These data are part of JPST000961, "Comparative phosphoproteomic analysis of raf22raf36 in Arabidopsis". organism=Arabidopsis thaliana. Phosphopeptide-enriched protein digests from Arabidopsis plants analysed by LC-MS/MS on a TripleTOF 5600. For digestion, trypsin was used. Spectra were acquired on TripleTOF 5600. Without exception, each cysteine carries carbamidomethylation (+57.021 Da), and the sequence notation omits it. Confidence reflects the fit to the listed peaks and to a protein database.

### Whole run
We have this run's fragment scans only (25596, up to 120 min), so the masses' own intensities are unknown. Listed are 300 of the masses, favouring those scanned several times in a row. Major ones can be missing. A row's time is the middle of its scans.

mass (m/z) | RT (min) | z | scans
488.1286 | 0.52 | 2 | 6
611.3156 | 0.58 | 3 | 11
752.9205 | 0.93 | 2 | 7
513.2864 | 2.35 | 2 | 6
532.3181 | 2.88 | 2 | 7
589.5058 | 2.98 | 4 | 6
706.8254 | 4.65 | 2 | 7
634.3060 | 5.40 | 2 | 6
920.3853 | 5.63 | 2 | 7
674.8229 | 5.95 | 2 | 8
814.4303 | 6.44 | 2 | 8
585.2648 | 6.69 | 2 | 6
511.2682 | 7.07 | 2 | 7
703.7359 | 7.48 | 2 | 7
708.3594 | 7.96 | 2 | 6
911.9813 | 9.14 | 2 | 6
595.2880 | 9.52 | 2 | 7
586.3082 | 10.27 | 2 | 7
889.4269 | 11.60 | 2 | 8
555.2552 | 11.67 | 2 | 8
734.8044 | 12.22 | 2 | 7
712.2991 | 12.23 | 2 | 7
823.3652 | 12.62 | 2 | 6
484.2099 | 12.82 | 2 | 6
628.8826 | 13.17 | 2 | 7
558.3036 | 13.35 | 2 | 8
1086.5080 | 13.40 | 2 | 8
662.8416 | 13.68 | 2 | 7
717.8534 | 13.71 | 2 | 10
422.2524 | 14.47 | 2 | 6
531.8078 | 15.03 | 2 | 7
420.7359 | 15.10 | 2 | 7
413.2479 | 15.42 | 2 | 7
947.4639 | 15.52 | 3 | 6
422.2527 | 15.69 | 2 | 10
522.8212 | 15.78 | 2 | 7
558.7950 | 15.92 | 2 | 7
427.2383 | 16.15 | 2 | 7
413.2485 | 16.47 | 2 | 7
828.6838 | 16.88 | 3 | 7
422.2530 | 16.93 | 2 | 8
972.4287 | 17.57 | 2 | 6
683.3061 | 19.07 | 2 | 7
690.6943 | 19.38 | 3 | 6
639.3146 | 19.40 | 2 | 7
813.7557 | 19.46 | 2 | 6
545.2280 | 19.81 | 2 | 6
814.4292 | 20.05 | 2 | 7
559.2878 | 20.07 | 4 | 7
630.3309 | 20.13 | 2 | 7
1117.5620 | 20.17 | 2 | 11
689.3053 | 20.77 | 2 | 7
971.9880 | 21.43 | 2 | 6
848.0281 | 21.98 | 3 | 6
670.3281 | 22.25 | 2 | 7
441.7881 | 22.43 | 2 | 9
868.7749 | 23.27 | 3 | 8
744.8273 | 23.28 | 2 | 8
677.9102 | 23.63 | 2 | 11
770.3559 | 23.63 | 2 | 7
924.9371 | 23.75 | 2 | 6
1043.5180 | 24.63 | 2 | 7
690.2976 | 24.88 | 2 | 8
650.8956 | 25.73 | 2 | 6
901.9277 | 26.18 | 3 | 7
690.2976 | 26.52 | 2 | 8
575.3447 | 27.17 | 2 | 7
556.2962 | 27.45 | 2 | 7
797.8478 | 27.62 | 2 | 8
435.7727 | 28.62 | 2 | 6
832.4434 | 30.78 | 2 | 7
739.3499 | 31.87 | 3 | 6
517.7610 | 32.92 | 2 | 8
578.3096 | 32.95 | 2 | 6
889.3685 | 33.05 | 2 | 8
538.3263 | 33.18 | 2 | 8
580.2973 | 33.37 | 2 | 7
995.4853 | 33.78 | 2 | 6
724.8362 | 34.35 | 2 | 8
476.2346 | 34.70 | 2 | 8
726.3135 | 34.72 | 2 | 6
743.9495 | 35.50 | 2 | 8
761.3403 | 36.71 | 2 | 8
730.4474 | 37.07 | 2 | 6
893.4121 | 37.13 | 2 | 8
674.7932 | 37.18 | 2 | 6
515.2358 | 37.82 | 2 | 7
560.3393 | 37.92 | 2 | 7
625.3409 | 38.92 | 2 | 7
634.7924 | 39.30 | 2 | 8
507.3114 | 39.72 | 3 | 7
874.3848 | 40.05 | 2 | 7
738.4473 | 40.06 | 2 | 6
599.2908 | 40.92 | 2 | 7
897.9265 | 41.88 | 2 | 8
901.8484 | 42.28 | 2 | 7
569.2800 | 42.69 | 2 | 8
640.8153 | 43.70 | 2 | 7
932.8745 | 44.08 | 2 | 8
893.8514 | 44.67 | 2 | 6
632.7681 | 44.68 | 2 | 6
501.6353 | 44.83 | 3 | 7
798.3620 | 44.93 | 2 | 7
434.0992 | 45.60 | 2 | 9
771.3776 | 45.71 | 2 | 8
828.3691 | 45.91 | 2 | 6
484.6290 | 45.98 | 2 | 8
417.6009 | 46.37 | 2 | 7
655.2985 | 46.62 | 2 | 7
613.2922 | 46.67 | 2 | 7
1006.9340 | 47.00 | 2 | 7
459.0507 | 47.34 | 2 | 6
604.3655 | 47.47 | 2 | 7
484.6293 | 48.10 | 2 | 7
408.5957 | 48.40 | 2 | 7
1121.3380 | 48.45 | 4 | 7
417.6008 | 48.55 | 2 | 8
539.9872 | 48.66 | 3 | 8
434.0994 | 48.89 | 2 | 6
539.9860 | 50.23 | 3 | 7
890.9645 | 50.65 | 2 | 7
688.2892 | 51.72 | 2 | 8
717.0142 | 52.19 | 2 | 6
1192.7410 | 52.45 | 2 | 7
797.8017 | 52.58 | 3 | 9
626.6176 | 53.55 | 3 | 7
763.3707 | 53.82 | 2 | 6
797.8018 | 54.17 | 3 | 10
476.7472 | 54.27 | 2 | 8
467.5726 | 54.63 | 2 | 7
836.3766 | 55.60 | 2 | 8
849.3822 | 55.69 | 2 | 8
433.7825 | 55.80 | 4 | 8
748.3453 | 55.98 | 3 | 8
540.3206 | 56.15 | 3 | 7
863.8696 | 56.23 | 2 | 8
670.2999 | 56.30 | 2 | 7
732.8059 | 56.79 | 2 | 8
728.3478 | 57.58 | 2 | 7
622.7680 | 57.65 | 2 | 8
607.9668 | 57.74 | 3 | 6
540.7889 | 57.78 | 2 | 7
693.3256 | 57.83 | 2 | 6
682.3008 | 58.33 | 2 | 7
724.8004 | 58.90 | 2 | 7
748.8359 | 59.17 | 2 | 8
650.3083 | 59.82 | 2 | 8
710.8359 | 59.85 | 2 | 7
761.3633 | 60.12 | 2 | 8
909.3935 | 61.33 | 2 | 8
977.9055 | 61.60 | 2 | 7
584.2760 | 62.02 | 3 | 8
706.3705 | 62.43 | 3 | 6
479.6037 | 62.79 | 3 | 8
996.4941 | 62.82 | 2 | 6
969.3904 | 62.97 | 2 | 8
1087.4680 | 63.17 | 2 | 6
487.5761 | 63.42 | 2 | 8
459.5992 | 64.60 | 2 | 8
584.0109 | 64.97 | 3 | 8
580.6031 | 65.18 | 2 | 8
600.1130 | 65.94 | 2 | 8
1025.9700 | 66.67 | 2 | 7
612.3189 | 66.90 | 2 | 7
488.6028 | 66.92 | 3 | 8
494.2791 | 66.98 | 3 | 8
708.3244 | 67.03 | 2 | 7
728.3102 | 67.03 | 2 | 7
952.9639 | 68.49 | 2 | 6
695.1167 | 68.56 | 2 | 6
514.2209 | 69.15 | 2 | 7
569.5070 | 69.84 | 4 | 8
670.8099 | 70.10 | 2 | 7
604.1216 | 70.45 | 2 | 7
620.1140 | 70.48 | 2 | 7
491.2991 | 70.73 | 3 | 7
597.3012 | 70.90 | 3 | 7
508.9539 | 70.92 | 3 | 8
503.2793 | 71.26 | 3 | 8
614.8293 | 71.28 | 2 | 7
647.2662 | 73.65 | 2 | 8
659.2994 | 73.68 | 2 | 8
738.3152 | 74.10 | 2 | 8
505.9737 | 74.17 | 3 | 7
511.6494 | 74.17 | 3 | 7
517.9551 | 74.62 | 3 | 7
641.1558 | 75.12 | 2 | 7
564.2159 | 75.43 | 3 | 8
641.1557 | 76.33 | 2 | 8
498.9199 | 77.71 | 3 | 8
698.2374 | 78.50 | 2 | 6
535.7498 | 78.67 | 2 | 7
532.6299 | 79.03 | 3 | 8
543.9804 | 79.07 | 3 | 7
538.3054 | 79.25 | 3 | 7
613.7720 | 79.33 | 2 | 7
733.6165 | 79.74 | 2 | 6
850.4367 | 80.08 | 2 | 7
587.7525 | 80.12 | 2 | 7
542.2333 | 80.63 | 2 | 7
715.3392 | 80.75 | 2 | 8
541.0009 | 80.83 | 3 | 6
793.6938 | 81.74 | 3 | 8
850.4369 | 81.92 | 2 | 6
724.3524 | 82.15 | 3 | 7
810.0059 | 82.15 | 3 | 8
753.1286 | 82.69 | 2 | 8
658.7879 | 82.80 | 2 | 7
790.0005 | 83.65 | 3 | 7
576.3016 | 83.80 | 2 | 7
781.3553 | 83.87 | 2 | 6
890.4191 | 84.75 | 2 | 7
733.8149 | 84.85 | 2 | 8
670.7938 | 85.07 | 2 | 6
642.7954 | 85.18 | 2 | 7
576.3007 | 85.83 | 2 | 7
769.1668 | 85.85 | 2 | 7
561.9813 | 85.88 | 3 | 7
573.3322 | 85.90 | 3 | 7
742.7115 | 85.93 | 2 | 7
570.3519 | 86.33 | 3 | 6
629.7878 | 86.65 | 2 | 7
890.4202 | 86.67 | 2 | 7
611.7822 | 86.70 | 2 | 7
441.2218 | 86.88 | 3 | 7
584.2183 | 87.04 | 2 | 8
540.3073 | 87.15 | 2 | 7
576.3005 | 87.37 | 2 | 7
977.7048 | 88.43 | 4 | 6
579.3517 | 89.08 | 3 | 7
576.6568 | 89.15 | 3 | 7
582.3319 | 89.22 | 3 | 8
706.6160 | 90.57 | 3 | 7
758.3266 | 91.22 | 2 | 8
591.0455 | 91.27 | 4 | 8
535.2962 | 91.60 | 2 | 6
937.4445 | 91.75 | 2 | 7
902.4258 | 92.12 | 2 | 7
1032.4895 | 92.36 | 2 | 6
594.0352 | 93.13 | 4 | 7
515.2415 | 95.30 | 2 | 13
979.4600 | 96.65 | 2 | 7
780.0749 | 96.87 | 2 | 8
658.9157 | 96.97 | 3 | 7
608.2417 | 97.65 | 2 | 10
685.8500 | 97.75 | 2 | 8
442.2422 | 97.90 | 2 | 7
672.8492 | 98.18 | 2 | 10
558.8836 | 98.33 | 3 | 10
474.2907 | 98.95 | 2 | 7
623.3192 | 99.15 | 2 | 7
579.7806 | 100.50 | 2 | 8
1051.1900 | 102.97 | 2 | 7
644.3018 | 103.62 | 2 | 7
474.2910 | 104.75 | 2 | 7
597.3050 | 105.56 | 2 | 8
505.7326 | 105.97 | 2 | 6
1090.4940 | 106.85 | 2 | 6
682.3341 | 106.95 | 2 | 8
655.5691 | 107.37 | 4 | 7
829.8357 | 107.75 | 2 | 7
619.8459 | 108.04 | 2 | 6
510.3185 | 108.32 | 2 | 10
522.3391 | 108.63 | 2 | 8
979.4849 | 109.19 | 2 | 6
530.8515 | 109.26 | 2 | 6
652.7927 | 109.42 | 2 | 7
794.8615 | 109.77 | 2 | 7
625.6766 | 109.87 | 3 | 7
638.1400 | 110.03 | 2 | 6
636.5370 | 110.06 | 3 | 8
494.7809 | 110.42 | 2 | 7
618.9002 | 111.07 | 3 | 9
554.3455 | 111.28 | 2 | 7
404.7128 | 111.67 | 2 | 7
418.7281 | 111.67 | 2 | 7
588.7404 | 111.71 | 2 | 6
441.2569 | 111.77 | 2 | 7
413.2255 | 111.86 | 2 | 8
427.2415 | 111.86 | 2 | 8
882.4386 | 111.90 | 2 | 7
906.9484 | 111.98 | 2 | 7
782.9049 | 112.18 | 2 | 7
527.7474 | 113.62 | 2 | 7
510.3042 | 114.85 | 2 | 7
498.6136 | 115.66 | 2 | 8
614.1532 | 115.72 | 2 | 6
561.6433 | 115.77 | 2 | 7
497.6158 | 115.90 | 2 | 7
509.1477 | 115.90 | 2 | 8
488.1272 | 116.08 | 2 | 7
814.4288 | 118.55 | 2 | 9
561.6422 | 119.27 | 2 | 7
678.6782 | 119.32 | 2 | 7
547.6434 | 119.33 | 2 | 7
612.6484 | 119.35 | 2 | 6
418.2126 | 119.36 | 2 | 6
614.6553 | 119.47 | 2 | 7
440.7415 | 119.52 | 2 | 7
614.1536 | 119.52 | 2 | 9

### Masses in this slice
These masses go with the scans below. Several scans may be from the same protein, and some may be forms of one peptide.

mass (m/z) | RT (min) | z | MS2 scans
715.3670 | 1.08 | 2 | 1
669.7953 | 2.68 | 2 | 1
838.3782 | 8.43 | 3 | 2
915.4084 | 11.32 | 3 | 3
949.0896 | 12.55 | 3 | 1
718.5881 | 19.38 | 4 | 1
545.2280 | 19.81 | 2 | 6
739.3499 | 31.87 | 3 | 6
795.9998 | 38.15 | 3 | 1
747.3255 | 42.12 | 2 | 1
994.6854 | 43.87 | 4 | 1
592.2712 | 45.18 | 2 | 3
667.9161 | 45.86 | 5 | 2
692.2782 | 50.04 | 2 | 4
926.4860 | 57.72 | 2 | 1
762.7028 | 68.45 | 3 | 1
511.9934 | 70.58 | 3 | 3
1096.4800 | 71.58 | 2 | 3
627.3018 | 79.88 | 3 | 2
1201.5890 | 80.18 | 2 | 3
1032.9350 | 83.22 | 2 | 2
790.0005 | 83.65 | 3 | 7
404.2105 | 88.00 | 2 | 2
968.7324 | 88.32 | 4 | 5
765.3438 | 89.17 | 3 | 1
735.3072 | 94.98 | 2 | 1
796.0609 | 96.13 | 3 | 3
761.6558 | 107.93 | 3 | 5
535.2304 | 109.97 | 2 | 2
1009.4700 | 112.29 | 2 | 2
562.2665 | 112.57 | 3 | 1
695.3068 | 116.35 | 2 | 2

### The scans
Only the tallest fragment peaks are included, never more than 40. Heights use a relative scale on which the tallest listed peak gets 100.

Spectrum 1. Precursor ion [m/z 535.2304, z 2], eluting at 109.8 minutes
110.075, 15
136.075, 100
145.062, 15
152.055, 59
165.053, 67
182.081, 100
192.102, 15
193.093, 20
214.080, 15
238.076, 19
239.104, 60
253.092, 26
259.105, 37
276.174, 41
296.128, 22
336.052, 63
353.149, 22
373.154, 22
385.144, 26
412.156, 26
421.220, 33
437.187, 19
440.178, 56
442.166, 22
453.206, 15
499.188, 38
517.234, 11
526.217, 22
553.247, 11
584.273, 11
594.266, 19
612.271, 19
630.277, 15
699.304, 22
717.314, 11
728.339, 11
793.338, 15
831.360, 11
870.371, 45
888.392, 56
Ion assignments: y1 +Y = 182.08, y2 +G = 239.10, y3 +G = 296.13, y4 +G = 353.15, y5 +S = 440.18, y6 +I = 553.25, b4 = 259.11, b6 +GG = 373.15, b9 +GSI = 630.28, b10 +S = 717.31, b12 +GG = 831.36, b13 +G = 888.39, y10-H2O = 793.34, b7-H2O = 412.16, b8-H2O = 499.19, b9-H2O = 612.27, b10-H2O = 699.30, b13-H2O = 870.37, p-H2O²⁺ = 526.22, internal GS = 145.06, Y immonium = 136.08
First choice: GGSGGGGSISGGGY
Confidence in the match: 99%

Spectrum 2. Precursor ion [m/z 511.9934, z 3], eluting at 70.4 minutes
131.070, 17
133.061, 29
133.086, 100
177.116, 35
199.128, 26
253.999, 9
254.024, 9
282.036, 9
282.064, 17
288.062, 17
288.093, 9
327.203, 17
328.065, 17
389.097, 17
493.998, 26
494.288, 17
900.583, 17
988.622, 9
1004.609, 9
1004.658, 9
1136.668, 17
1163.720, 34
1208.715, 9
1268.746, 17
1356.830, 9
Ion assignments: nothing assigned
First choice: no confident match

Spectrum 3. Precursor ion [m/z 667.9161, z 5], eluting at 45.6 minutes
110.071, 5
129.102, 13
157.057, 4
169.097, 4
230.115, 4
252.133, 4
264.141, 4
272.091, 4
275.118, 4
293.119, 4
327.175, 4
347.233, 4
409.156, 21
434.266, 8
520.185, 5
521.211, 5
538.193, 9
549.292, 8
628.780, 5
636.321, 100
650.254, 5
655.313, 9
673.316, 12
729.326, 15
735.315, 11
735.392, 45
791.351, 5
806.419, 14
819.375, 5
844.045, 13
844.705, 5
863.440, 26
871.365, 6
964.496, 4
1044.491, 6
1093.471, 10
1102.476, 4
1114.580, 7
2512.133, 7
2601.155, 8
Ion assignments: y3 +SLK = 347.23, y4 +S = 434.27, y5 +D = 549.29, y6 +S = 636.32, y7 +V = 735.39, y8 +A = 806.42, y9 +G = 863.44, y10 +T = 964.50, b20²⁺ = 1102.48, b20³⁺ = 735.32, b22³⁺ +PA = 791.35, b24³⁺ +TG = 844.05, b25 +A = 2601.16, y1-H2O = 129.10, y12-H2O = 1114.58, y20-H2O²⁺ = 1044.49, b3-H2O = 327.18, b7-H2O = 673.32, b20-H2O²⁺ = 1093.47, b24-H2O = 2512.13, internal PA = 169.10, internal ATG = 230.12, H immonium = 110.07
First choice: KTDGSTTPAYAHGQHHSIFS[Phospho]PATGAVSDSSLK
Confidence in the match: 50%
Other candidates: KTDGSTT[Phospho]PAYAHGQHHSIFSPATGAVSDSSLK (10%); KTDGSTTPAYAHGQHHS[Phospho]IFSPATGAVSDSSLK (10%); other (30%)
Same sequence; the site is what is uncertain.

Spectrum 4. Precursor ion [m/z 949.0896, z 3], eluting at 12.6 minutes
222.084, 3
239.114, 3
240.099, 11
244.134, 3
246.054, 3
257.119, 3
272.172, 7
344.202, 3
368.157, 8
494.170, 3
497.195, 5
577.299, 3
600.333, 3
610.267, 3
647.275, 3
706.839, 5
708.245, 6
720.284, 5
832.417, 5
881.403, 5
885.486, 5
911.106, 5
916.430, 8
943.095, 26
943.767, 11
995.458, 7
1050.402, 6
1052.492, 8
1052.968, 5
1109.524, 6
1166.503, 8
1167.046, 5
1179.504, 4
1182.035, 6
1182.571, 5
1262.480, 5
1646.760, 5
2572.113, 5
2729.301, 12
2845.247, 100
Ion assignments: y2 +PR = 272.17, y8 = 885.49, y12²⁺ = 706.84, y14 +SF = 1646.76, y15²⁺ +D = 881.40, y17²⁺ +DL = 995.46, y18²⁺ +N = 1052.49, y19²⁺ +N = 1109.52, y20²⁺ +N = 1166.50, b2 +QQ = 257.12, y15-H3PO4²⁺ = 832.42, y21-H3PO4²⁺ = 1182.04, y22-NH3 = 2572.11, b2-H2O = 239.11, b2-NH3 = 240.10, b3-NH3 = 368.16, b4-NH3 = 497.20, b5-H2O = 610.27, p-H3PO4³⁺ = 916.43, p-H2O³⁺ = 943.10, p = 2845.25
First choice: QQQENNNDLDSFFNS[Phospho]VSRPSSVPR
Confidence in the match: 45%
Other candidates: QQQENNNDLDSFFNSVSRPSS[Phospho]VPR (15%); QQQENNNDLDSFFNSVSRPS[Phospho]SVPR (10%); QQQENNNDLDSFFNSVS[Phospho]RPSSVPR (10%); other (20%)
Same sequence; the site is what is uncertain.

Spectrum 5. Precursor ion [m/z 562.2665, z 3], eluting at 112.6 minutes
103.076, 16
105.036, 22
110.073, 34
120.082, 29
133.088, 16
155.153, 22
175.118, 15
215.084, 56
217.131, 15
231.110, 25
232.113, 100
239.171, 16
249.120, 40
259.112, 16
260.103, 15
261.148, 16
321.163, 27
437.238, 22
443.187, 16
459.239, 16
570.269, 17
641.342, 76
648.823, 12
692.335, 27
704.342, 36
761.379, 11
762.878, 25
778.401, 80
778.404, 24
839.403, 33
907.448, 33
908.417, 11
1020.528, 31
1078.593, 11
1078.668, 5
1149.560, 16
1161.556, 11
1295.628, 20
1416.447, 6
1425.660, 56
Ion assignments: y1 +R = 175.12, y3 +VY = 437.24, y5 +GF = 641.34, y5²⁺ = 321.16, y6 +H = 778.40, y7 +E = 907.45, y8 +L = 1020.53, y9 +E = 1149.56, y10²⁺ +F = 648.82, y11 +E = 1425.66, y12²⁺ +V = 762.88, b2 +CV = 260.10, y6-NH3 = 761.38, y11-H2O²⁺ = 704.34, a2 = 232.11, H immonium = 110.07, F immonium = 120.08
First choice: CVEFELEHGFVYR
Confidence in the match: 99%

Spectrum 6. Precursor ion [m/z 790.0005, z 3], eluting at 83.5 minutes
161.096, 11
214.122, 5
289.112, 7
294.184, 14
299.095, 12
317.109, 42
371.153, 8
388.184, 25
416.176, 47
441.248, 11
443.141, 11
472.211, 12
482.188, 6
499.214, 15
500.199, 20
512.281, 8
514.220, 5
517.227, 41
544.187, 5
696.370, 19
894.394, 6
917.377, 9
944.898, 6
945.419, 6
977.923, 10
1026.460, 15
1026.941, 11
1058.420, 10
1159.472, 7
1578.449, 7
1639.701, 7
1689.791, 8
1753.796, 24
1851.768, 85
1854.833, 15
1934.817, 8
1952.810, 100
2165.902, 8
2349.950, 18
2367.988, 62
Ion assignments: y2 +FK = 294.18, y3 +F = 441.25, y4 +A = 512.28, y6 +PS = 696.37, y14 = 1639.70, y16 +PD = 1851.77, y17 +T = 1952.81, y18²⁺ +V = 1026.46, y19 +N = 2165.90, b3 +DSN = 317.11, b4 +V = 416.18, b5 +T = 517.23, b10 = 1058.42, y16-H3PO4 = 1753.80, y16-H2O²⁺ = 917.38, y17-H3PO4 = 1854.83, y17-H2O = 1934.82, b3-H2O = 299.10, b5-H2O = 499.21, b5-NH3 = 500.20, a3 = 289.11, a4 = 388.18, p = 2367.99, internal NV = 214.12, internal PDDD = 443.14
First choice: DSNVTPDDDVSGM[Oxidation]RS[Phospho]PSAFFK
Confidence in the match: 80%
Other candidates: DSNVTPDDDVS[Phospho]GM[Oxidation]RSPSAFFK (20%)
Same sequence; the site is what is uncertain.

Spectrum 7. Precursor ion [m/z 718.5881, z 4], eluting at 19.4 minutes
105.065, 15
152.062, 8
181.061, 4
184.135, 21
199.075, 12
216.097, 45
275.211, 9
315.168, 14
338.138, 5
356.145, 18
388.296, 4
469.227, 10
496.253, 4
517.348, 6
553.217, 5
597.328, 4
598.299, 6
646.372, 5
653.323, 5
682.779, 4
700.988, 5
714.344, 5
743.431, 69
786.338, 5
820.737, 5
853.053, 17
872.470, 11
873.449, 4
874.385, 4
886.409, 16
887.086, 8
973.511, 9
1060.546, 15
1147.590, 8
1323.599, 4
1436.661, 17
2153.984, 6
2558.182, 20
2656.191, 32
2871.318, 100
Ion assignments: y2 +KK = 275.21, y3 +L = 388.30, y4 +E = 517.35, y5 +E = 646.37, y6 +P = 743.43, y7 +E = 872.47, y8 +T = 973.51, y9 +S = 1060.55, y10 +S = 1147.59, y12²⁺ +SA = 653.32, y23³⁺ = 853.05, y24 +V = 2656.19, b2 +SQ = 216.10, b3 +V = 315.17, y24-H3PO4 = 2558.18, b2-NH3 = 199.08, b8-H2O = 786.34, p-NH3⁴⁺ = 714.34, p = 2871.32, internal EPE-H2O = 338.14, internal EPE = 356.15, internal PEEL = 469.23, internal PEELK = 597.33
First choice: SQVDGSTEQS[Phospho]PKLESASSTEPEELKK
Confidence in the match: 60%
Other candidates: SQVDGS[Phospho]TEQSPKLESASSTEPEELKK (15%); SQVDGST[Phospho]EQSPKLESASSTEPEELKK (10%); other (15%)
Same sequence; the site is what is uncertain.

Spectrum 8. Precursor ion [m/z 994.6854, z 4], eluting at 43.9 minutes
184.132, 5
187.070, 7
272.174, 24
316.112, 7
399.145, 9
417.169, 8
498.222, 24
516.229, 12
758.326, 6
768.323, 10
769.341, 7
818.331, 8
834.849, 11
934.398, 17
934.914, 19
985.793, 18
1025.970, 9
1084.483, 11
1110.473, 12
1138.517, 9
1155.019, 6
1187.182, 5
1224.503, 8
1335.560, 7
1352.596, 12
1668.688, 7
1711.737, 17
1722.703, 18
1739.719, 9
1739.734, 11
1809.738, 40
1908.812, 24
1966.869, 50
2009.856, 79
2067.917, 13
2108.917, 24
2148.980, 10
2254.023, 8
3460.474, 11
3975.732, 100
Ion assignments: y2 +PR = 272.17, y6 = 768.32, y11 = 1335.56, y14²⁺ +NAD = 818.33, y15 +S = 1722.70, y16 +S = 1809.74, y17 +V = 1908.81, y18 +T = 2009.86, y19 +V = 2108.92, y31 = 3460.47, y32³⁺ +V = 1187.18, b2 +DA = 187.07, b3 +E = 316.11, b4 +T = 417.17, b5 +V = 516.23, b7 +NQ = 758.33, b15 = 1668.69, b15²⁺ = 834.85, b16 +A = 1739.73, b17²⁺ +Q = 934.40, b18 +V = 1966.87, b19 +T = 2067.92, b21 +VS = 2254.02, y10-H3PO4 = 1138.52, y12-H3PO4 = 1352.60, y14-H3PO4²⁺ = 769.34, y16-H3PO4 = 1711.74, y20-NH3²⁺ = 1110.47, b4-H2O = 399.15, b5-H2O = 498.22, b19-NH3²⁺ = 1025.97, b20-H2O = 2148.98, p = 3975.73, b17²⁺ M+1 = 934.91
First choice: DAETVNQTSHPTEEEAQVTVSSNADVEDSHETVS[Phospho]PR
Confidence in the match: 75%
Other candidates: DAETVNQTSHPTEEEAQVTVSSNADVEDSHET[Phospho]VSPR (10%)
Same sequence; the site is what is uncertain.

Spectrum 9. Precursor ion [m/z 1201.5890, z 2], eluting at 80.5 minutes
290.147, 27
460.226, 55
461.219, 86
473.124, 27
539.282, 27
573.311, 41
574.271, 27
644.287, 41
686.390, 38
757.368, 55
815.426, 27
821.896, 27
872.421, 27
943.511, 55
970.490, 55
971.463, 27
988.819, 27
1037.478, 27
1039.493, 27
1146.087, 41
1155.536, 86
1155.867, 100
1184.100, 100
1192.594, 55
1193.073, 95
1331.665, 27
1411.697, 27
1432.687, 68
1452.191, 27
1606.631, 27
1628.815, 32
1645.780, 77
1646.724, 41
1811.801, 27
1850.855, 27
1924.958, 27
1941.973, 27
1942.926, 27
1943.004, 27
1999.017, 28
Ion assignments: y4 = 460.23, y5 +L = 573.31, y6 +L = 686.39, y7 +Q[Deamidated] = 815.43, y8 +Q = 943.51, y11 +CEV = 1331.67, y12 +T = 1432.69, y14 +NV = 1645.78, b6 = 644.29, b7 +I = 757.37, b9 +NV = 970.49, b17 = 1942.93, y14-NH3 = 1628.82, y17-NH3 = 1999.02, b16-H2O = 1811.80, b17-H2O = 1924.96, p-H2O²⁺ = 1192.59, p-NH3²⁺ = 1193.07
First choice: DTLGQEINVTCEVQQ[Deamidated]LLGNNR
Confidence in the match: 80%
Other candidates: DTLGQEINVTCEVQ[Deamidated]QLLGNNR (10%)
Same sequence; the site is what is uncertain.

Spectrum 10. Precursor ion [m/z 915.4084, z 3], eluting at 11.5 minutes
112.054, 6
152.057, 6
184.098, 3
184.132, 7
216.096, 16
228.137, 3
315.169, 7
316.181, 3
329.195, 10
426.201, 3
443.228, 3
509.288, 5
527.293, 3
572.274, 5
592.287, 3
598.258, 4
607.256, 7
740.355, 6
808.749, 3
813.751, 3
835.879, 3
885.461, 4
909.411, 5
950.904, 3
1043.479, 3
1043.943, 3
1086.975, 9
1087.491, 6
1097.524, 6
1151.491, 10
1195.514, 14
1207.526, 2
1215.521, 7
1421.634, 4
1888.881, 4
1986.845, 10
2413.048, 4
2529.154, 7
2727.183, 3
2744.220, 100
Ion assignments: y3 +PGR = 329.20, y5 +PT[Phospho] = 607.26, y11 = 1195.51, y11²⁺ = 598.26, y15²⁺ = 835.88, y18 +SND = 1986.85, y19²⁺ +V = 1043.48, y20²⁺ +S = 1086.98, y21²⁺ +E = 1151.49, y22²⁺ +Q = 1215.52, y23 +V = 2529.15, b2 +SQ = 216.10, b3 +V = 315.17, b4 +Q = 443.23, b5 +E = 572.27, b13 = 1421.63, y5-H3PO4 = 509.29, y9-H3PO4 = 885.46, y11-H3PO4 = 1097.52, y18-H3PO4 = 1888.88, y22-NH3 = 2413.05, b4-NH3 = 426.20, b7-H2O = 740.36, p-H2O³⁺ = 909.41, p = 2744.22, internal QV = 228.14, y20²⁺ M+1 = 1087.49
First choice: SQVQESVSNDTM[Oxidation]VKPDSSTTPT[Phospho]PGR
Confidence in the match: 55%
Other candidates: SQVQESVSNDTM[Oxidation]VKPDSSTT[Phospho]PTPGR (20%); SQVQESVSNDTM[Oxidation]VKPDS[Phospho]STTPTPGR (10%); SQVQESVSNDTM[Oxidation]VKPDSS[Phospho]TTPTPGR (10%)
Same sequence; the site is what is uncertain.

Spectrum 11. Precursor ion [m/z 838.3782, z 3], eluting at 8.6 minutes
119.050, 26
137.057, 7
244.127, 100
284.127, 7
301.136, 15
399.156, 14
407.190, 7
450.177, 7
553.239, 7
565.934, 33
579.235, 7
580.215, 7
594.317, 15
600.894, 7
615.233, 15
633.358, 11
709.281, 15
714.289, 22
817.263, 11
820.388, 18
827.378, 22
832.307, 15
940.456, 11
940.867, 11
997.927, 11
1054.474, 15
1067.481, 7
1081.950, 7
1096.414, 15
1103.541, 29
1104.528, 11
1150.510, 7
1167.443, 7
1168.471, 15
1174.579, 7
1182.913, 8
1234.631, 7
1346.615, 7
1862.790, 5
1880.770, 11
Ion assignments: nothing assigned
First choice: no reliable match

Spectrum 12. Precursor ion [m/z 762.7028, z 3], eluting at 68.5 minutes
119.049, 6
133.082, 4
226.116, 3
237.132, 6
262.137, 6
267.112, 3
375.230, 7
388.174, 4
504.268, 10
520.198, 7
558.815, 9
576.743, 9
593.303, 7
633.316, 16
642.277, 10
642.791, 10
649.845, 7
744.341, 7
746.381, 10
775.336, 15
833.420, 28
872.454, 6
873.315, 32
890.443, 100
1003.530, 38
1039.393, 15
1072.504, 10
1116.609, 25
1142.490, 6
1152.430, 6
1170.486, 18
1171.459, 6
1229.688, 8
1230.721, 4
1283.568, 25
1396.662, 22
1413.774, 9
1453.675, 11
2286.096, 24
Ion assignments: y2 +DK = 262.14, y3 +L = 375.23, y4 +E = 504.27, y5 +E = 633.32, y6 +L = 746.38, y7 +S = 833.42, y8 +G = 890.44, y9 +L = 1003.53, y10 +L = 1116.61, y10²⁺ = 558.82, y11 +L = 1229.69, y13 +PS = 1413.77, b2 +VH = 237.13, b7 = 873.32, b10 +PSL = 1170.49, b11 +L = 1283.57, b11²⁺ = 642.28, b12 +L = 1396.66, b13 +G = 1453.68, y8-H2O = 872.45, b7-H3PO4 = 775.34, b7-H3PO4²⁺ = 388.17, b9-H2O = 1039.39, b9-H2O²⁺ = 520.20, b10-H3PO4 = 1072.50, b10-H2O = 1152.43, b10-H2O²⁺ = 576.74, b11-H3PO4²⁺ = 593.30, b12-H3PO4²⁺ = 649.85, a10 = 1142.49, p = 2286.10, internal HE = 267.11
First choice: VHEES[Phospho]PNPSLLLGSLEELDK
Confidence in the match: 99%

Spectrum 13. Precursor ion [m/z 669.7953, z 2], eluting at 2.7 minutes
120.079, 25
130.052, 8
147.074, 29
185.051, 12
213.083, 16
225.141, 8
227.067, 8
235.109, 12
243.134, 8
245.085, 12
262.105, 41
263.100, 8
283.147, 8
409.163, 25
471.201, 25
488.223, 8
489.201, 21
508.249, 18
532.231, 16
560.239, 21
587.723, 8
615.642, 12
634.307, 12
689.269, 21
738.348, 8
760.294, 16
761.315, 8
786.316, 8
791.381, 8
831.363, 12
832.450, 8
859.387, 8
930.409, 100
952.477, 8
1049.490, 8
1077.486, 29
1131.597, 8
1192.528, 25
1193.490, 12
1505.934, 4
Ion assignments: y1 +Q = 147.07, y2 +D = 262.11, y3 +F = 409.16, y4 +V = 508.25, b5 = 560.24, b7 +AE = 760.29, b8 +A = 831.36, b9 +V = 930.41, b10 +F = 1077.49, b11 +D = 1192.53, y1-NH3 = 130.05, y2-NH3 = 245.09, a10 = 1049.49, internal PD = 213.08, internal DF-CO = 235.11, internal DF = 263.10, internal PDFE = 489.20, internal PDFEAE = 689.27, F immonium = 120.08
First choice: APDFEAEAVFDQ
Confidence in the match: 99%

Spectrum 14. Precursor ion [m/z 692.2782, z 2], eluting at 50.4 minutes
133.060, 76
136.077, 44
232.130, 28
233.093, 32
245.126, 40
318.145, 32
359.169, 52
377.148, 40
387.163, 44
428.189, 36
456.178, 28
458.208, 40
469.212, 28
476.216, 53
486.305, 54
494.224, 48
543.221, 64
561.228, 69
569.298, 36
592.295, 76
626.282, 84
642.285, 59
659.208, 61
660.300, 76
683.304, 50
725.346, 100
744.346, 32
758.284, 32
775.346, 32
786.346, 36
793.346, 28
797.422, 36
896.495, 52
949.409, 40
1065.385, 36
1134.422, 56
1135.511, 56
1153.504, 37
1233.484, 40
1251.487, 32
Ion assignments: y1 +N = 133.06, y2 +V = 232.13, y6 = 626.28, y7 +V = 725.35, b6 = 659.21, b7 +V = 758.28, b10 +GSY = 1065.39, b12 +SV = 1251.49, b6-H3PO4 = 561.23, b7-H3PO4 = 660.30, b11-H2O = 1134.42, b12-H3PO4 = 1153.50, b12-H2O = 1233.48, internal PGY = 318.15, Y immonium = 136.08
First choice: SSS[Phospho]PGYVGSYSVN
Confidence in the match: 50%
Other candidates: SS[Phospho]SPGYVGSYSVN (15%); S[Phospho]SSPGYVGSYSVN (15%); SSSPGY[Phospho]VGSYSVN (10%)
Same sequence; the site is what is uncertain.

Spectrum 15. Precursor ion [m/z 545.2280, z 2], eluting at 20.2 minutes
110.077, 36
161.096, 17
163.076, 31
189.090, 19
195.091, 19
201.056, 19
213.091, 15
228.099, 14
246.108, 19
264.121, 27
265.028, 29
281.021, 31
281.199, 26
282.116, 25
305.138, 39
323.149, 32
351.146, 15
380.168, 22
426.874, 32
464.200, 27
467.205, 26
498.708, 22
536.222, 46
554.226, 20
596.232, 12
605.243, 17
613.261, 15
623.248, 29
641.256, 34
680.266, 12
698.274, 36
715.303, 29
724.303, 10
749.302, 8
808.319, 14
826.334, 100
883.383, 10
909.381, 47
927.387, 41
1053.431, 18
Ion assignments: y5 = 596.23, y6 +K = 724.30, b7 = 883.38, y2-H2O = 189.09, p-H2O²⁺ = 536.22
First choice: S[Phospho]VVKEEMTS
Confidence in the match: 35%
Other candidates: IES[Phospho]GSGKSTGS (15%); other (50%)
More than one peptide fits the precursor and some of the fragments.

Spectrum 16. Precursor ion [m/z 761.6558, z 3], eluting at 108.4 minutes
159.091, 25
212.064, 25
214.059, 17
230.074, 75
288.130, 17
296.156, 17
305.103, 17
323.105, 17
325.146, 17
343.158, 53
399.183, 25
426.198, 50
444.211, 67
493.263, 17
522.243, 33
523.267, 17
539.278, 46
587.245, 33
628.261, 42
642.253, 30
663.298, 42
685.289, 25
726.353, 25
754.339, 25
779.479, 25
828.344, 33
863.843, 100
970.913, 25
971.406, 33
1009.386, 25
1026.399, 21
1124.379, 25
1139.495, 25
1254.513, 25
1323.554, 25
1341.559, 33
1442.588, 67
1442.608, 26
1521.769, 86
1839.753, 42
Ion assignments: y8 = 828.34, y10 +S[Phospho]E = 1124.38, y15²⁺ = 863.84, y16 +L = 1839.75, y17²⁺ +T = 970.91, y18³⁺ +L = 685.29, b2 +DN = 230.07, b3 +L = 343.16, b4 +T = 444.21, y10-H3PO4 = 1026.40, y11-H3PO4 = 1139.50, y12-H3PO4 = 1254.51, y13-H3PO4 = 1341.56, y14-H3PO4 = 1442.61, b2-H2O = 212.06, b3-H2O = 325.15, b4-H2O = 426.20, b5-H2O = 539.28, b6-NH3 = 726.35, internal WT = 288.13, W immonium = 159.09, y17²⁺ M+1 = 971.41
First choice: DNLTLWTSDIS[Phospho]EEGGDDAHK
Confidence in the match: 98%

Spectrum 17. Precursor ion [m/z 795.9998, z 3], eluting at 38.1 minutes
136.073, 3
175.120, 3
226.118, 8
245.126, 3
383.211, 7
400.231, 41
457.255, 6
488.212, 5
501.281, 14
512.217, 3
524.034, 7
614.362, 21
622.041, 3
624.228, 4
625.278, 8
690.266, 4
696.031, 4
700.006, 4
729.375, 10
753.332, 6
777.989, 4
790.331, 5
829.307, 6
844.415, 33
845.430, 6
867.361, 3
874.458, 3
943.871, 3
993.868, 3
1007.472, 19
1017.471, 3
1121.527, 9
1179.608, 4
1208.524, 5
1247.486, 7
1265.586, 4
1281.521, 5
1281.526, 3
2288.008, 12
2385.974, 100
Ion assignments: y1 +R = 175.12, y3 +PQ = 400.23, y4 +T = 501.28, y5 +L = 614.36, y6 +D = 729.38, y7 +D = 844.42, y8 +Y = 1007.47, y9 +N = 1121.53, y10 +S = 1208.52, y11 +G = 1265.59, b2 +PQ = 226.12, b4 +FD = 488.21, b5 +H = 625.28, b6 +Q = 753.33, b7 +N = 867.36, b12²⁺ = 690.27, b14²⁺ +YD = 829.31, b17²⁺ +DLT = 993.87, y3-NH3 = 383.21, b9-H3PO4²⁺ = 512.22, b11-H2O = 1247.49, b11-H2O²⁺ = 624.23, b12-H3PO4 = 1281.53, p-NH3³⁺ = 790.33, p = 2385.97, Y immonium = 136.07, y7 M+1 = 845.43
First choice: PQFDHQNS[Phospho]SGSNYDDLTPQR
Confidence in the match: 55%
Other candidates: PQFDHQNSS[Phospho]GSNYDDLTPQR (35%)
Same sequence; the site is what is uncertain.

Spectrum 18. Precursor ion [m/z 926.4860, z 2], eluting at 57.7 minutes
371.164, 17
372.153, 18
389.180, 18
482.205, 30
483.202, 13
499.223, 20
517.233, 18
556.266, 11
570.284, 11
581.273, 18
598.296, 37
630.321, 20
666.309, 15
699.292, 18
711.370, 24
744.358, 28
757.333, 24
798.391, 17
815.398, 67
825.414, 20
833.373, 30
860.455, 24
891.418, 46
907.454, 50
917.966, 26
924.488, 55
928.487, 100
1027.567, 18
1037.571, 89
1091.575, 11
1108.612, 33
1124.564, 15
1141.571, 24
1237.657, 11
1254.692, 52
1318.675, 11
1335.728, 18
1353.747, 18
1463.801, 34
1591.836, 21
Ion assignments: y3 +QQN = 389.18, y4 +Q = 517.23, y5 +L = 630.32, y6 +N = 744.36, y7 +A = 815.40, y8 +I = 928.49, y9 +V = 1027.57, y10 +N = 1141.57, y11 +L = 1254.69, y12 +V = 1353.75, b5 = 499.22, b6 +V = 598.30, b7 +L = 711.37, b8 +N = 825.41, b9 +V = 924.49, b10 +I = 1037.57, b11 +A = 1108.61, b13 +NL = 1335.73, b14 +Q = 1463.80, b15 +Q = 1591.84, y3-H2O = 371.16, y3-NH3 = 372.15, y7-NH3 = 798.39, y10-NH3 = 1124.56, y11-NH3 = 1237.66, b5-NH3 = 482.21, b6-NH3 = 581.27, b9-NH3 = 907.45, b11-NH3 = 1091.58, b13-NH3 = 1318.68, p-NH3²⁺ = 917.97, b5-NH3 M+1 = 483.20
First choice: QNANAVLNVIANLQQQN
Confidence in the match: 85%
Other candidates: NQANAVLNVIANLQQQN (10%)
The peaks leave doubt about the order of one residue pair.

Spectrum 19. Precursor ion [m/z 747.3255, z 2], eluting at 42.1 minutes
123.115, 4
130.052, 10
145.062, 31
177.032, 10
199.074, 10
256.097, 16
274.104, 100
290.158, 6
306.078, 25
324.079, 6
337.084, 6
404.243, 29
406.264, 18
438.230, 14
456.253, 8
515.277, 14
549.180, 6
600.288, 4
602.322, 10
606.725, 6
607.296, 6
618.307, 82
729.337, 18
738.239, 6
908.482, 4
Ion assignments: b3 +TGD = 274.10, b3-H2O = 256.10
First choice: TGDYTWS[Phospho]SGLAVR picked at isotope +1
Confidence in the match: 20%
Other candidates: TGDY[Phospho]TWSSGLAVR picked at isotope +1 (15%); TGDYT[Phospho]WSSGLAVR picked at isotope +1 (10%); TGDYTWSS[Phospho]GLAVR picked at isotope +1 (10%); other (45%)
Same sequence; the site is what is uncertain.

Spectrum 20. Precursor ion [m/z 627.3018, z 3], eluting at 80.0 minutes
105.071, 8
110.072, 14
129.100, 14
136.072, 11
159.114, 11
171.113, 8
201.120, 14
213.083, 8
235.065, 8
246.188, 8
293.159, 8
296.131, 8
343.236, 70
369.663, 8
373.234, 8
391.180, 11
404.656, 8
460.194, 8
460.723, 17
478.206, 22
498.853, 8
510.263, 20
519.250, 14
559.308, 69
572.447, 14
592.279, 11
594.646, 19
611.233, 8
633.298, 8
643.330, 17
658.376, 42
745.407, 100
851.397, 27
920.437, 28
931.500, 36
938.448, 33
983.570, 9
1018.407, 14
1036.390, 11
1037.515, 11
Ion assignments: y2 +VK = 246.19, y3 +P = 343.24, y5 +TD = 559.31, y6 +V = 658.38, y7 +S = 745.41, y9 +SV = 931.50, y14³⁺ = 510.26, b9 = 1036.39, y1-H2O = 129.10, b5-H3PO4 = 478.21, b7-H3PO4²⁺ = 369.66, b8-H3PO4 = 851.40, b9-H3PO4 = 938.45, b9-H2O = 1018.41, b10-H3PO4 = 1037.52, b10-H3PO4²⁺ = 519.25, p-H3PO4³⁺ = 594.65, internal LS = 201.12, internal DP = 213.08, H immonium = 110.07
First choice: S[Phospho]PSSHPYLSVSVTDPVK
Confidence in the match: 85%
Other candidates: SPSS[Phospho]HPYLSVSVTDPVK (5%); SPS[Phospho]SHPYLSVSVTDPVK (5%)
Same sequence; the site is what is uncertain.

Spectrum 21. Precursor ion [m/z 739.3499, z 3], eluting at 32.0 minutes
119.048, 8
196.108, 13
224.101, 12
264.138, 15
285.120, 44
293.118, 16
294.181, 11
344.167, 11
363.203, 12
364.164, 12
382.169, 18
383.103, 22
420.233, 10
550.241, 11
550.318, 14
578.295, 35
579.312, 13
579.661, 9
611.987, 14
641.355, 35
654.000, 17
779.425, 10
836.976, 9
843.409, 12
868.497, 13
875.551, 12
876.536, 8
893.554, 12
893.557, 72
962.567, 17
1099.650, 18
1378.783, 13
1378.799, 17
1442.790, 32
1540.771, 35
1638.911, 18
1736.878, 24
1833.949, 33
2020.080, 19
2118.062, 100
Ion assignments: y8 = 893.56, y13 = 1540.77, y15 +PV = 1736.88, y16 +P = 1833.95, b4 = 383.10, y8-H2O = 875.55, y8-NH3 = 876.54, y9-H3PO4 = 962.57, y10-H3PO4 = 1099.65, y10-H3PO4²⁺ = 550.32, y13-H3PO4 = 1442.79, y15-H3PO4 = 1638.91, y16-H3PO4²⁺ = 868.50, b4-H3PO4 = 285.12, b5-H3PO4 = 382.17, b7-H3PO4 = 578.30, internal PPV = 294.18, internal PVM[Oxidation] = 344.17
First choice: ASGS[Phospho]PPVPVM[Oxidation]HS[Phospho]PPRPVTVK
Confidence in the match: 75%
Other candidates: AS[Phospho]GSPPVPVM[Oxidation]HS[Phospho]PPRPVTVK (15%)
Same sequence; the site is what is uncertain.

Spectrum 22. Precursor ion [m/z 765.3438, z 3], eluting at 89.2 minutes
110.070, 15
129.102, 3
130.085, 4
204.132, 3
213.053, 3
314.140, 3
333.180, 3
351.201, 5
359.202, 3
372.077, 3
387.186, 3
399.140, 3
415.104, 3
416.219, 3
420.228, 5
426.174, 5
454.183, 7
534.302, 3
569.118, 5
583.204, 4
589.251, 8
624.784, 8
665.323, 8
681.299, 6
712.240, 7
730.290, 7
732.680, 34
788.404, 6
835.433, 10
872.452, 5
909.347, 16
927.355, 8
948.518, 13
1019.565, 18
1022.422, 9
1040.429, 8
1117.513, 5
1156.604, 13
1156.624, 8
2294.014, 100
Ion assignments: y2 +GK = 204.13, y3 +F = 351.20, y10 = 1117.51, b4 = 454.18, b5 +E = 583.20, b6 +E = 712.24, b8 +NT = 927.36, b9 +I = 1040.43, b10²⁺ +H = 589.25, b11²⁺ +A = 624.78, b12²⁺ +L = 681.30, y1-H2O = 129.10, y1-NH3 = 130.09, y4-H3PO4 = 420.23, y8-H3PO4 = 835.43, y9-H3PO4 = 948.52, y10-H3PO4 = 1019.57, y11-H3PO4 = 1156.60, b2-NH3 = 213.05, b8-H2O = 909.35, b9-H2O = 1022.42, a4 = 426.17, p-H3PO4³⁺ = 732.68, p = 2294.01, H immonium = 110.07
First choice: NDSHEENTIHALSQSIS[Phospho]FGK
Confidence in the match: 75%
Other candidates: NDSHEENTIHALSQS[Phospho]ISFGK (15%); NDSHEENTIHALS[Phospho]QSISFGK (10%)
Same sequence; the site is what is uncertain.

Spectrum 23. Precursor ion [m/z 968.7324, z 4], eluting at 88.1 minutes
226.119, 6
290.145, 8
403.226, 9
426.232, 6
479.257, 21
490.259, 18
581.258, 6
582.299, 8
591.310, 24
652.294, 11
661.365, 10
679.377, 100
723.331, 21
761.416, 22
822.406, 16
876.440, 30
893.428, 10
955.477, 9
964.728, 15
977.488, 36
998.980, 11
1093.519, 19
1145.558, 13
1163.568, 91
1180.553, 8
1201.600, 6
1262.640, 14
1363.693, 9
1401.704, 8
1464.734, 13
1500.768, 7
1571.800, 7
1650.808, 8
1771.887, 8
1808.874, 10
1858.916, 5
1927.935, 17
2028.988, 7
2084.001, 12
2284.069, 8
Ion assignments: nothing assigned
First choice: not identified

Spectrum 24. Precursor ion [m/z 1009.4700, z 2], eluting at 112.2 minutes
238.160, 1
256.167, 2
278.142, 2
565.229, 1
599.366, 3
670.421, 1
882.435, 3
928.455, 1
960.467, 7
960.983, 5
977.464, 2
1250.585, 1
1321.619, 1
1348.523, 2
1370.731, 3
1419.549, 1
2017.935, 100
Ion assignments: y5 = 599.37, y6 +A = 670.42, y12 = 1370.73, b11 = 1348.52, b12 +A = 1419.55, b11-H3PO4 = 1250.59, b12-H3PO4 = 1321.62, p-H3PO4²⁺ = 960.47, p-CH4SO²⁺ = 977.46, p = 2017.94, p-H3PO4²⁺ M+1 = 960.98
First choice: S[Phospho]M[Oxidation]SFVGTHEYLAPEIIK
Confidence in the match: 40%
Other candidates: SM[Oxidation]S[Phospho]FVGTHEYLAPEIIK (20%); other (40%)
Same sequence; the site is what is uncertain.

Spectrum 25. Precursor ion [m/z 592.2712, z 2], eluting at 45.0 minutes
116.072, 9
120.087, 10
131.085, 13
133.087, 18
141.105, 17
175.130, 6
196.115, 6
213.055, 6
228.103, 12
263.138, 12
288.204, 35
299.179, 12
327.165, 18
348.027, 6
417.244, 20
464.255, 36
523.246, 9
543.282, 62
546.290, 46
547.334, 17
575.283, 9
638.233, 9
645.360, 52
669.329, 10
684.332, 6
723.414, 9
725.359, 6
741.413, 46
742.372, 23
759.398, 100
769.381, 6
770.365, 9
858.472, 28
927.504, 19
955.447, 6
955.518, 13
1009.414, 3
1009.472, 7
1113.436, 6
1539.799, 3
Ion assignments: y2 +LR = 288.20, y3 +E = 417.24, y4 +E = 546.29, y5 +V = 645.36, y6 +N = 759.40, y7 +V = 858.47, b9 = 1009.41, y6-NH3 = 742.37, y8-H3PO4 = 927.50, y8-H3PO4²⁺ = 464.26, b3-H3PO4 = 228.10, b4-H3PO4 = 327.17, b7-H3PO4 = 669.33, a2 = 131.09, p-H3PO4²⁺ = 543.28
First choice: SAS[Phospho]VNVEELR
Confidence in the match: 90%
Other candidates: S[Phospho]ASVNVEELR (5%)
Same sequence; the site is what is uncertain.

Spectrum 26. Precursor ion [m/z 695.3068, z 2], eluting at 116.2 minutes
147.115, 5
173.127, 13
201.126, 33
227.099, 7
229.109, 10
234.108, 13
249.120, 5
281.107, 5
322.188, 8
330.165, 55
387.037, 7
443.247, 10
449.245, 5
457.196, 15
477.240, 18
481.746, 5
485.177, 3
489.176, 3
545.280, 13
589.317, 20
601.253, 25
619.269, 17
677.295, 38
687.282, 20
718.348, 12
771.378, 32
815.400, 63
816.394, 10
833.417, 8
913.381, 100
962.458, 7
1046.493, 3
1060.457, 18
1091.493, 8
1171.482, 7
Ion assignments: y2 +FR = 322.19, y3 +S[Phospho] = 489.18, y5 +PT = 687.28, y7 +PE = 913.38, y7²⁺ = 457.20, y8 +F = 1060.46, b2 +SL = 201.13, b3 +E = 330.17, b4 +F = 477.24, y5-H3PO4 = 589.32, y6-H3PO4 = 718.35, y7-H3PO4 = 815.40, y8-H3PO4 = 962.46, y8-H3PO4²⁺ = 481.75, y9-H3PO4 = 1091.49, y9-H2O = 1171.48, a2 = 173.13, a4 = 449.25, internal PE = 227.10, y7-H3PO4 M+1 = 816.39
First choice: SLEFPEPTS[Phospho]FR
Confidence in the match: 80%
Other candidates: SLEFPEPT[Phospho]SFR (20%)
Same sequence; the site is what is uncertain.

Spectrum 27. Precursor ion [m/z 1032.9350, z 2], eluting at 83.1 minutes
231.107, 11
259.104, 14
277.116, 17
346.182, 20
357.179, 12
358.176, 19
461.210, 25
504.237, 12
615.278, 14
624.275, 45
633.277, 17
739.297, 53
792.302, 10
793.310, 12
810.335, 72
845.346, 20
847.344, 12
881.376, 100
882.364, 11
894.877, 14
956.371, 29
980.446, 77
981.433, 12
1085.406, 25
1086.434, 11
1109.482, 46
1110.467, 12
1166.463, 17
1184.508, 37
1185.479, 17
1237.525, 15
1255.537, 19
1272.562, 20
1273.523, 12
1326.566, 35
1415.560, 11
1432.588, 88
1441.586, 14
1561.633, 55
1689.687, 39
Ion assignments: y3 +GNR = 346.18, y4 +D = 461.21, y5 +Y = 624.28, y6 +D = 739.30, y7 +A = 810.34, y8 +A = 881.38, y9 +V = 980.45, y10 +E = 1109.48, y11 +Y = 1272.56, y12 +C = 1432.59, y13 +E = 1561.63, y14 +Q = 1689.69, y14²⁺ = 845.35, y15²⁺ +V = 894.88, b2 +EF = 277.12, b4 +VQ = 504.24, b5 +E = 633.28, b6 +C = 793.31, b7 +Y = 956.37, b8 +E = 1085.41, b9 +V = 1184.51, b10 +A = 1255.54, b11 +A = 1326.57, b12 +D = 1441.59, y12-NH3 = 1415.56, b2-H2O = 259.10, b3-H2O = 358.18, b5-H2O = 615.28, b9-H2O = 1166.46, b10-H2O = 1237.53, internal VQE = 357.18, y9 M+1 = 981.43, y10 M+1 = 1110.47
First choice: EFVQECYEVAADYDGNR
Confidence in the match: 99%

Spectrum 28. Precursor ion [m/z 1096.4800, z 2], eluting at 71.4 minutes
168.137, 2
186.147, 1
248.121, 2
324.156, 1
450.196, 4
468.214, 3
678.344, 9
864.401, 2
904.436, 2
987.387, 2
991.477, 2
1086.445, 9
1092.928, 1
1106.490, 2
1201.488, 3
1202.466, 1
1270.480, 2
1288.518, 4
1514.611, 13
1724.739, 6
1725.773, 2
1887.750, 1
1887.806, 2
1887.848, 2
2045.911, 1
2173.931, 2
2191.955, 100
Ion assignments: b15 = 1514.61, b18 +PEM[Oxidation] = 1887.81, b20 +SA = 2045.91, p = 2191.96
First choice: GPSPGLAETSEAHS[Phospho]IPEM[Oxidation]SAK
Confidence in the match: 15%
Other candidates: EHDY[Phospho]KGAFELMREMVEK (15%); GPS[Phospho]PGLAETSEAHSIPEM[Oxidation]SAK (15%); GPSPGLAETSEAHSIPEM[Oxidation]S[Phospho]AK (10%); other (45%)

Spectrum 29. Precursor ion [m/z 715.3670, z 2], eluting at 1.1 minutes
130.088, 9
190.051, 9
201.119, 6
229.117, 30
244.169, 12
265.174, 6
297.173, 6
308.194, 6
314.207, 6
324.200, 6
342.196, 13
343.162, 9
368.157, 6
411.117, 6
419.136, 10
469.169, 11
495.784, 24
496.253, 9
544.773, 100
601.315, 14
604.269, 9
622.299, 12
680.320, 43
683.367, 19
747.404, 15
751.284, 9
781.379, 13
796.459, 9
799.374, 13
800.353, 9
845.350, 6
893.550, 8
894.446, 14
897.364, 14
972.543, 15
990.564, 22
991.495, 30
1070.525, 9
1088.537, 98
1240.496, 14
Ion assignments: y2 +PK = 244.17, y7 = 781.38, y8 +L = 894.45, y9 +P = 991.50, y9²⁺ = 496.25, y10 +P = 1088.54, y10²⁺ = 544.77, y11²⁺ +L = 601.32, b2 +DL = 229.12, b3 +L = 342.20, y1-NH3 = 130.09, y7-H3PO4 = 683.37, y8-H3PO4 = 796.46, y10-H3PO4 = 990.56, y10-H2O = 1070.53, y10-H3PO4²⁺ = 495.78, b3-H2O = 324.20, a2 = 201.12, a3 = 314.21, internal LPP = 308.19
First choice: DLLPPLPTTAS[Phospho]PK
Confidence in the match: 70%
Other candidates: DLLPPLPTT[Phospho]ASPK (15%); DLLPPLPT[Phospho]TASPK (15%)
Same sequence; the site is what is uncertain.

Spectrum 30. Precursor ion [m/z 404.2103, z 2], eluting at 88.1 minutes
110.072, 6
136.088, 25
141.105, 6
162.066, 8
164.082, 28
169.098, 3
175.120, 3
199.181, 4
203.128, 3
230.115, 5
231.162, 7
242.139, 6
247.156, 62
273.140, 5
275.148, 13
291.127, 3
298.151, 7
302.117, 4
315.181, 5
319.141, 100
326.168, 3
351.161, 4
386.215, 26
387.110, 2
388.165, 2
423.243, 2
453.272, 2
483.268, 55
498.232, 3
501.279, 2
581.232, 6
Ion assignments: nothing assigned
First choice: no peptide assigned

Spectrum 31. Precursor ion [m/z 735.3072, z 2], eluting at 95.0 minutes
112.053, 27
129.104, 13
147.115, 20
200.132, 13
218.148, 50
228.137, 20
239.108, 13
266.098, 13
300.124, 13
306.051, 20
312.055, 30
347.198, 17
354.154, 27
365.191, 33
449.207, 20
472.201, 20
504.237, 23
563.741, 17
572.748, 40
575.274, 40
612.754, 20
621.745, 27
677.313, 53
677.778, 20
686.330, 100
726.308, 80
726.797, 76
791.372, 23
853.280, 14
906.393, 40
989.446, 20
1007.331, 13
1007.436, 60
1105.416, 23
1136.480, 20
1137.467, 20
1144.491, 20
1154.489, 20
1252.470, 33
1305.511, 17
Ion assignments: y1 +K = 147.12, y2 +A = 218.15, y5 +NGD = 504.24, y6 +A = 575.27, y10 = 1105.42, y11²⁺ +H = 621.75, b2 +LN = 228.14, b3 +H = 365.19, b10 = 1137.47, b11 +D = 1252.47, y1-H2O = 129.10, y8-H3PO4 = 791.37, y9-H3PO4 = 906.39, y10-H3PO4 = 1007.44, y11-H3PO4 = 1144.49, y11-H3PO4²⁺ = 572.75, y11-H2O²⁺ = 612.75, b4-NH3 = 449.21, b11-H3PO4 = 1154.49, b12-H2O = 1305.51, a2 = 200.13, p-H3PO4²⁺ = 686.33, p-H2O²⁺ = 726.31, p-NH3²⁺ = 726.80
First choice: LNHTDS[Phospho]FANGDAK
Confidence in the match: 98%

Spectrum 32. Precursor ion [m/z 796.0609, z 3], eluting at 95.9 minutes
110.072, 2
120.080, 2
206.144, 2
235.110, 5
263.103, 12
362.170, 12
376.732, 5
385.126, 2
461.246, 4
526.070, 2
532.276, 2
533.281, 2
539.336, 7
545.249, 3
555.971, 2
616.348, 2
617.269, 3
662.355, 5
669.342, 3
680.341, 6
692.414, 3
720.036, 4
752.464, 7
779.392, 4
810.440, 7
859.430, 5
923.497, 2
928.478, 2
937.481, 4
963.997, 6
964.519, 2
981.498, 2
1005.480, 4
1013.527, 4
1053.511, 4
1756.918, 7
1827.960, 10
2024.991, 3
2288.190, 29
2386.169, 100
Ion assignments: y5 = 539.34, y7 +GR = 752.46, y7²⁺ = 376.73, y13²⁺ = 662.36, y16²⁺ +NLS[Phospho] = 859.43, y19 +VAH = 2024.99, b2 +DF = 263.10, b3 +V = 362.17, b4 +V = 461.25, b5 +A = 532.28, b6 +H = 669.34, y9-NH3 = 937.48, y10-NH3²⁺ = 533.28, y16-H3PO4²⁺ = 810.44, y17-H3PO4 = 1756.92, y18-H3PO4 = 1827.96, y19-H3PO4²⁺ = 964.00, y20-H3PO4²⁺ = 1013.53, y20-H2O²⁺ = 1053.51, a2 = 235.11, p = 2386.17, H immonium = 110.07, F immonium = 120.08
First choice: DFVVAHNLS[Phospho]GALQSDGRPVAPR
Confidence in the match: 85%
Other candidates: other (15%)

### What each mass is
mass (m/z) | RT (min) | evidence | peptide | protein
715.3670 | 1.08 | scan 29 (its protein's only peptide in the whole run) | DLLPPLPTTAS[Phospho]PK (site uncertain) | DNA-directed RNA polymerase III subunit RPC9 (Q9FM02) (rests on one peptide)
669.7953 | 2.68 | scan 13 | APDFEAEAVFDQ | BAS1 (or a close relative)
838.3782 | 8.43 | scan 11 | unknown | -
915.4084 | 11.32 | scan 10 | SQVQESVSNDTM[Oxidation]VKPDSSTTPT[Phospho]PGR (site uncertain) | PHOT2
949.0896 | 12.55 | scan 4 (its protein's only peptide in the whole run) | QQQENNNDLDSFFNS[Phospho]VSRPSSVPR (only a guess) | At4g12770, if the peptide is right (rests on one peptide)
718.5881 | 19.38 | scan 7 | SQVDGSTEQS[Phospho]PKLESASSTEPEELKK (site uncertain) | PRP39-1
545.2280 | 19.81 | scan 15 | S[Phospho]VVKEEMTS (only a guess) | -
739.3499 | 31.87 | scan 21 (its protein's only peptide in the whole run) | ASGS[Phospho]PPVPVM[Oxidation]HS[Phospho]PPRPVTVK (site uncertain) | SKIP (rests on one peptide)
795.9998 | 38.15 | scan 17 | PQFDHQNS[Phospho]SGSNYDDLTPQR (site uncertain) | ISTL1
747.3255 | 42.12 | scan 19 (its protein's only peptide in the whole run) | TGDYTWS[Phospho]SGLAVR picked at isotope +1 (only a guess) | Uncharacterized protein (A0A178WIP0), if the peptide is right (rests on one peptide)
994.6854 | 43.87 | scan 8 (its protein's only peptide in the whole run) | DAETVNQTSHPTEEEAQVTVSSNADVEDSHETVS[Phospho]PR (site uncertain) | WDL5 (rests on one peptide)
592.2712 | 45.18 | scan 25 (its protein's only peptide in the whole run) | SAS[Phospho]VNVEELR (site uncertain) | PIP5K7 (rests on one peptide)
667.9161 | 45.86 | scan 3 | KTDGSTTPAYAHGQHHSIFS[Phospho]PATGAVSDSSLK (uncertain) | PCK1, if the peptide is right
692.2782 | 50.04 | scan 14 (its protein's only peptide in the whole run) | SSS[Phospho]PGYVGSYSVN (site uncertain) | RRM domain-containing protein (A0A5S9XA36) (rests on one peptide)
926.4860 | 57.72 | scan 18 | QNANAVLNVIANLQQQN | AED3
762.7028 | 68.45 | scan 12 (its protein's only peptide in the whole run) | VHEES[Phospho]PNPSLLLGSLEELDK | At5g10900 (rests on one peptide)
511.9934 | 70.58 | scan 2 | unknown | -
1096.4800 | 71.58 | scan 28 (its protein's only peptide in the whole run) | GPSPGLAETSEAHS[Phospho]IPEM[Oxidation]SAK (only a guess) | hypothetical protein (A0A7G2EC41), if the peptide is right (rests on one peptide)
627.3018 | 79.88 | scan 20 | S[Phospho]PSSHPYLSVSVTDPVK (site uncertain) | SNX1
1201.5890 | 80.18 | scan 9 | DTLGQEINVTCEVQQ[Deamidated]LLGNNR (site uncertain) | atpB
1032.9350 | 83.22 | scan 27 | EFVQECYEVAADYDGNR | phosphoenolpyruvate carboxylase (A0A7G2EJX0)
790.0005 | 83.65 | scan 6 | DSNVTPDDDVSGM[Oxidation]RS[Phospho]PSAFFK (site uncertain) | VCS
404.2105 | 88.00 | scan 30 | unknown | -
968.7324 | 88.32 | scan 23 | unknown | -
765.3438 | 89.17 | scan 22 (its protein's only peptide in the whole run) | NDSHEENTIHALSQSIS[Phospho]FGK (site uncertain) | Transcriptional regulator ATRX-like protein (F4IWH1) (rests on one peptide)
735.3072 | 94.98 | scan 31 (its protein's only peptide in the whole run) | LNHTDS[Phospho]FANGDAK | NADK1 (rests on one peptide)
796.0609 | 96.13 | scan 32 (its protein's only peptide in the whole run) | DFVVAHNLS[Phospho]GALQSDGRPVAPR | non-specific serine/threonine protein kinase (Q9LW66) (rests on one peptide)
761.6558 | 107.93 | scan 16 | DNLTLWTSDIS[Phospho]EEGGDDAHK | phosphoenolpyruvate carboxylase (A0A7G2EJX0)
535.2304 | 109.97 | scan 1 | GGSGGGGSISGGGY | KRT2 of Homo sapiens (or a close relative), a contaminant
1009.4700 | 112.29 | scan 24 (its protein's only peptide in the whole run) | S[Phospho]M[Oxidation]SFVGTHEYLAPEIIK (only a guess) | RHS3 (or a close relative), if the peptide is right (rests on one peptide)
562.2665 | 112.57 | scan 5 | CVEFELEHGFVYR | RBCS-2B (or a close relative)
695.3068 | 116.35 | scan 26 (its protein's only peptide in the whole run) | SLEFPEPTS[Phospho]FR (site uncertain) | MEKK1 (rests on one peptide)

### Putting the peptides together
- Scans 16 and 27: 2 peptides of phosphoenolpyruvate carboxylase (AT9943_LOCUS9249, A0A7G2EJX0). These scans cover residues 55-71 and 1187-1206 of its 1221 residues.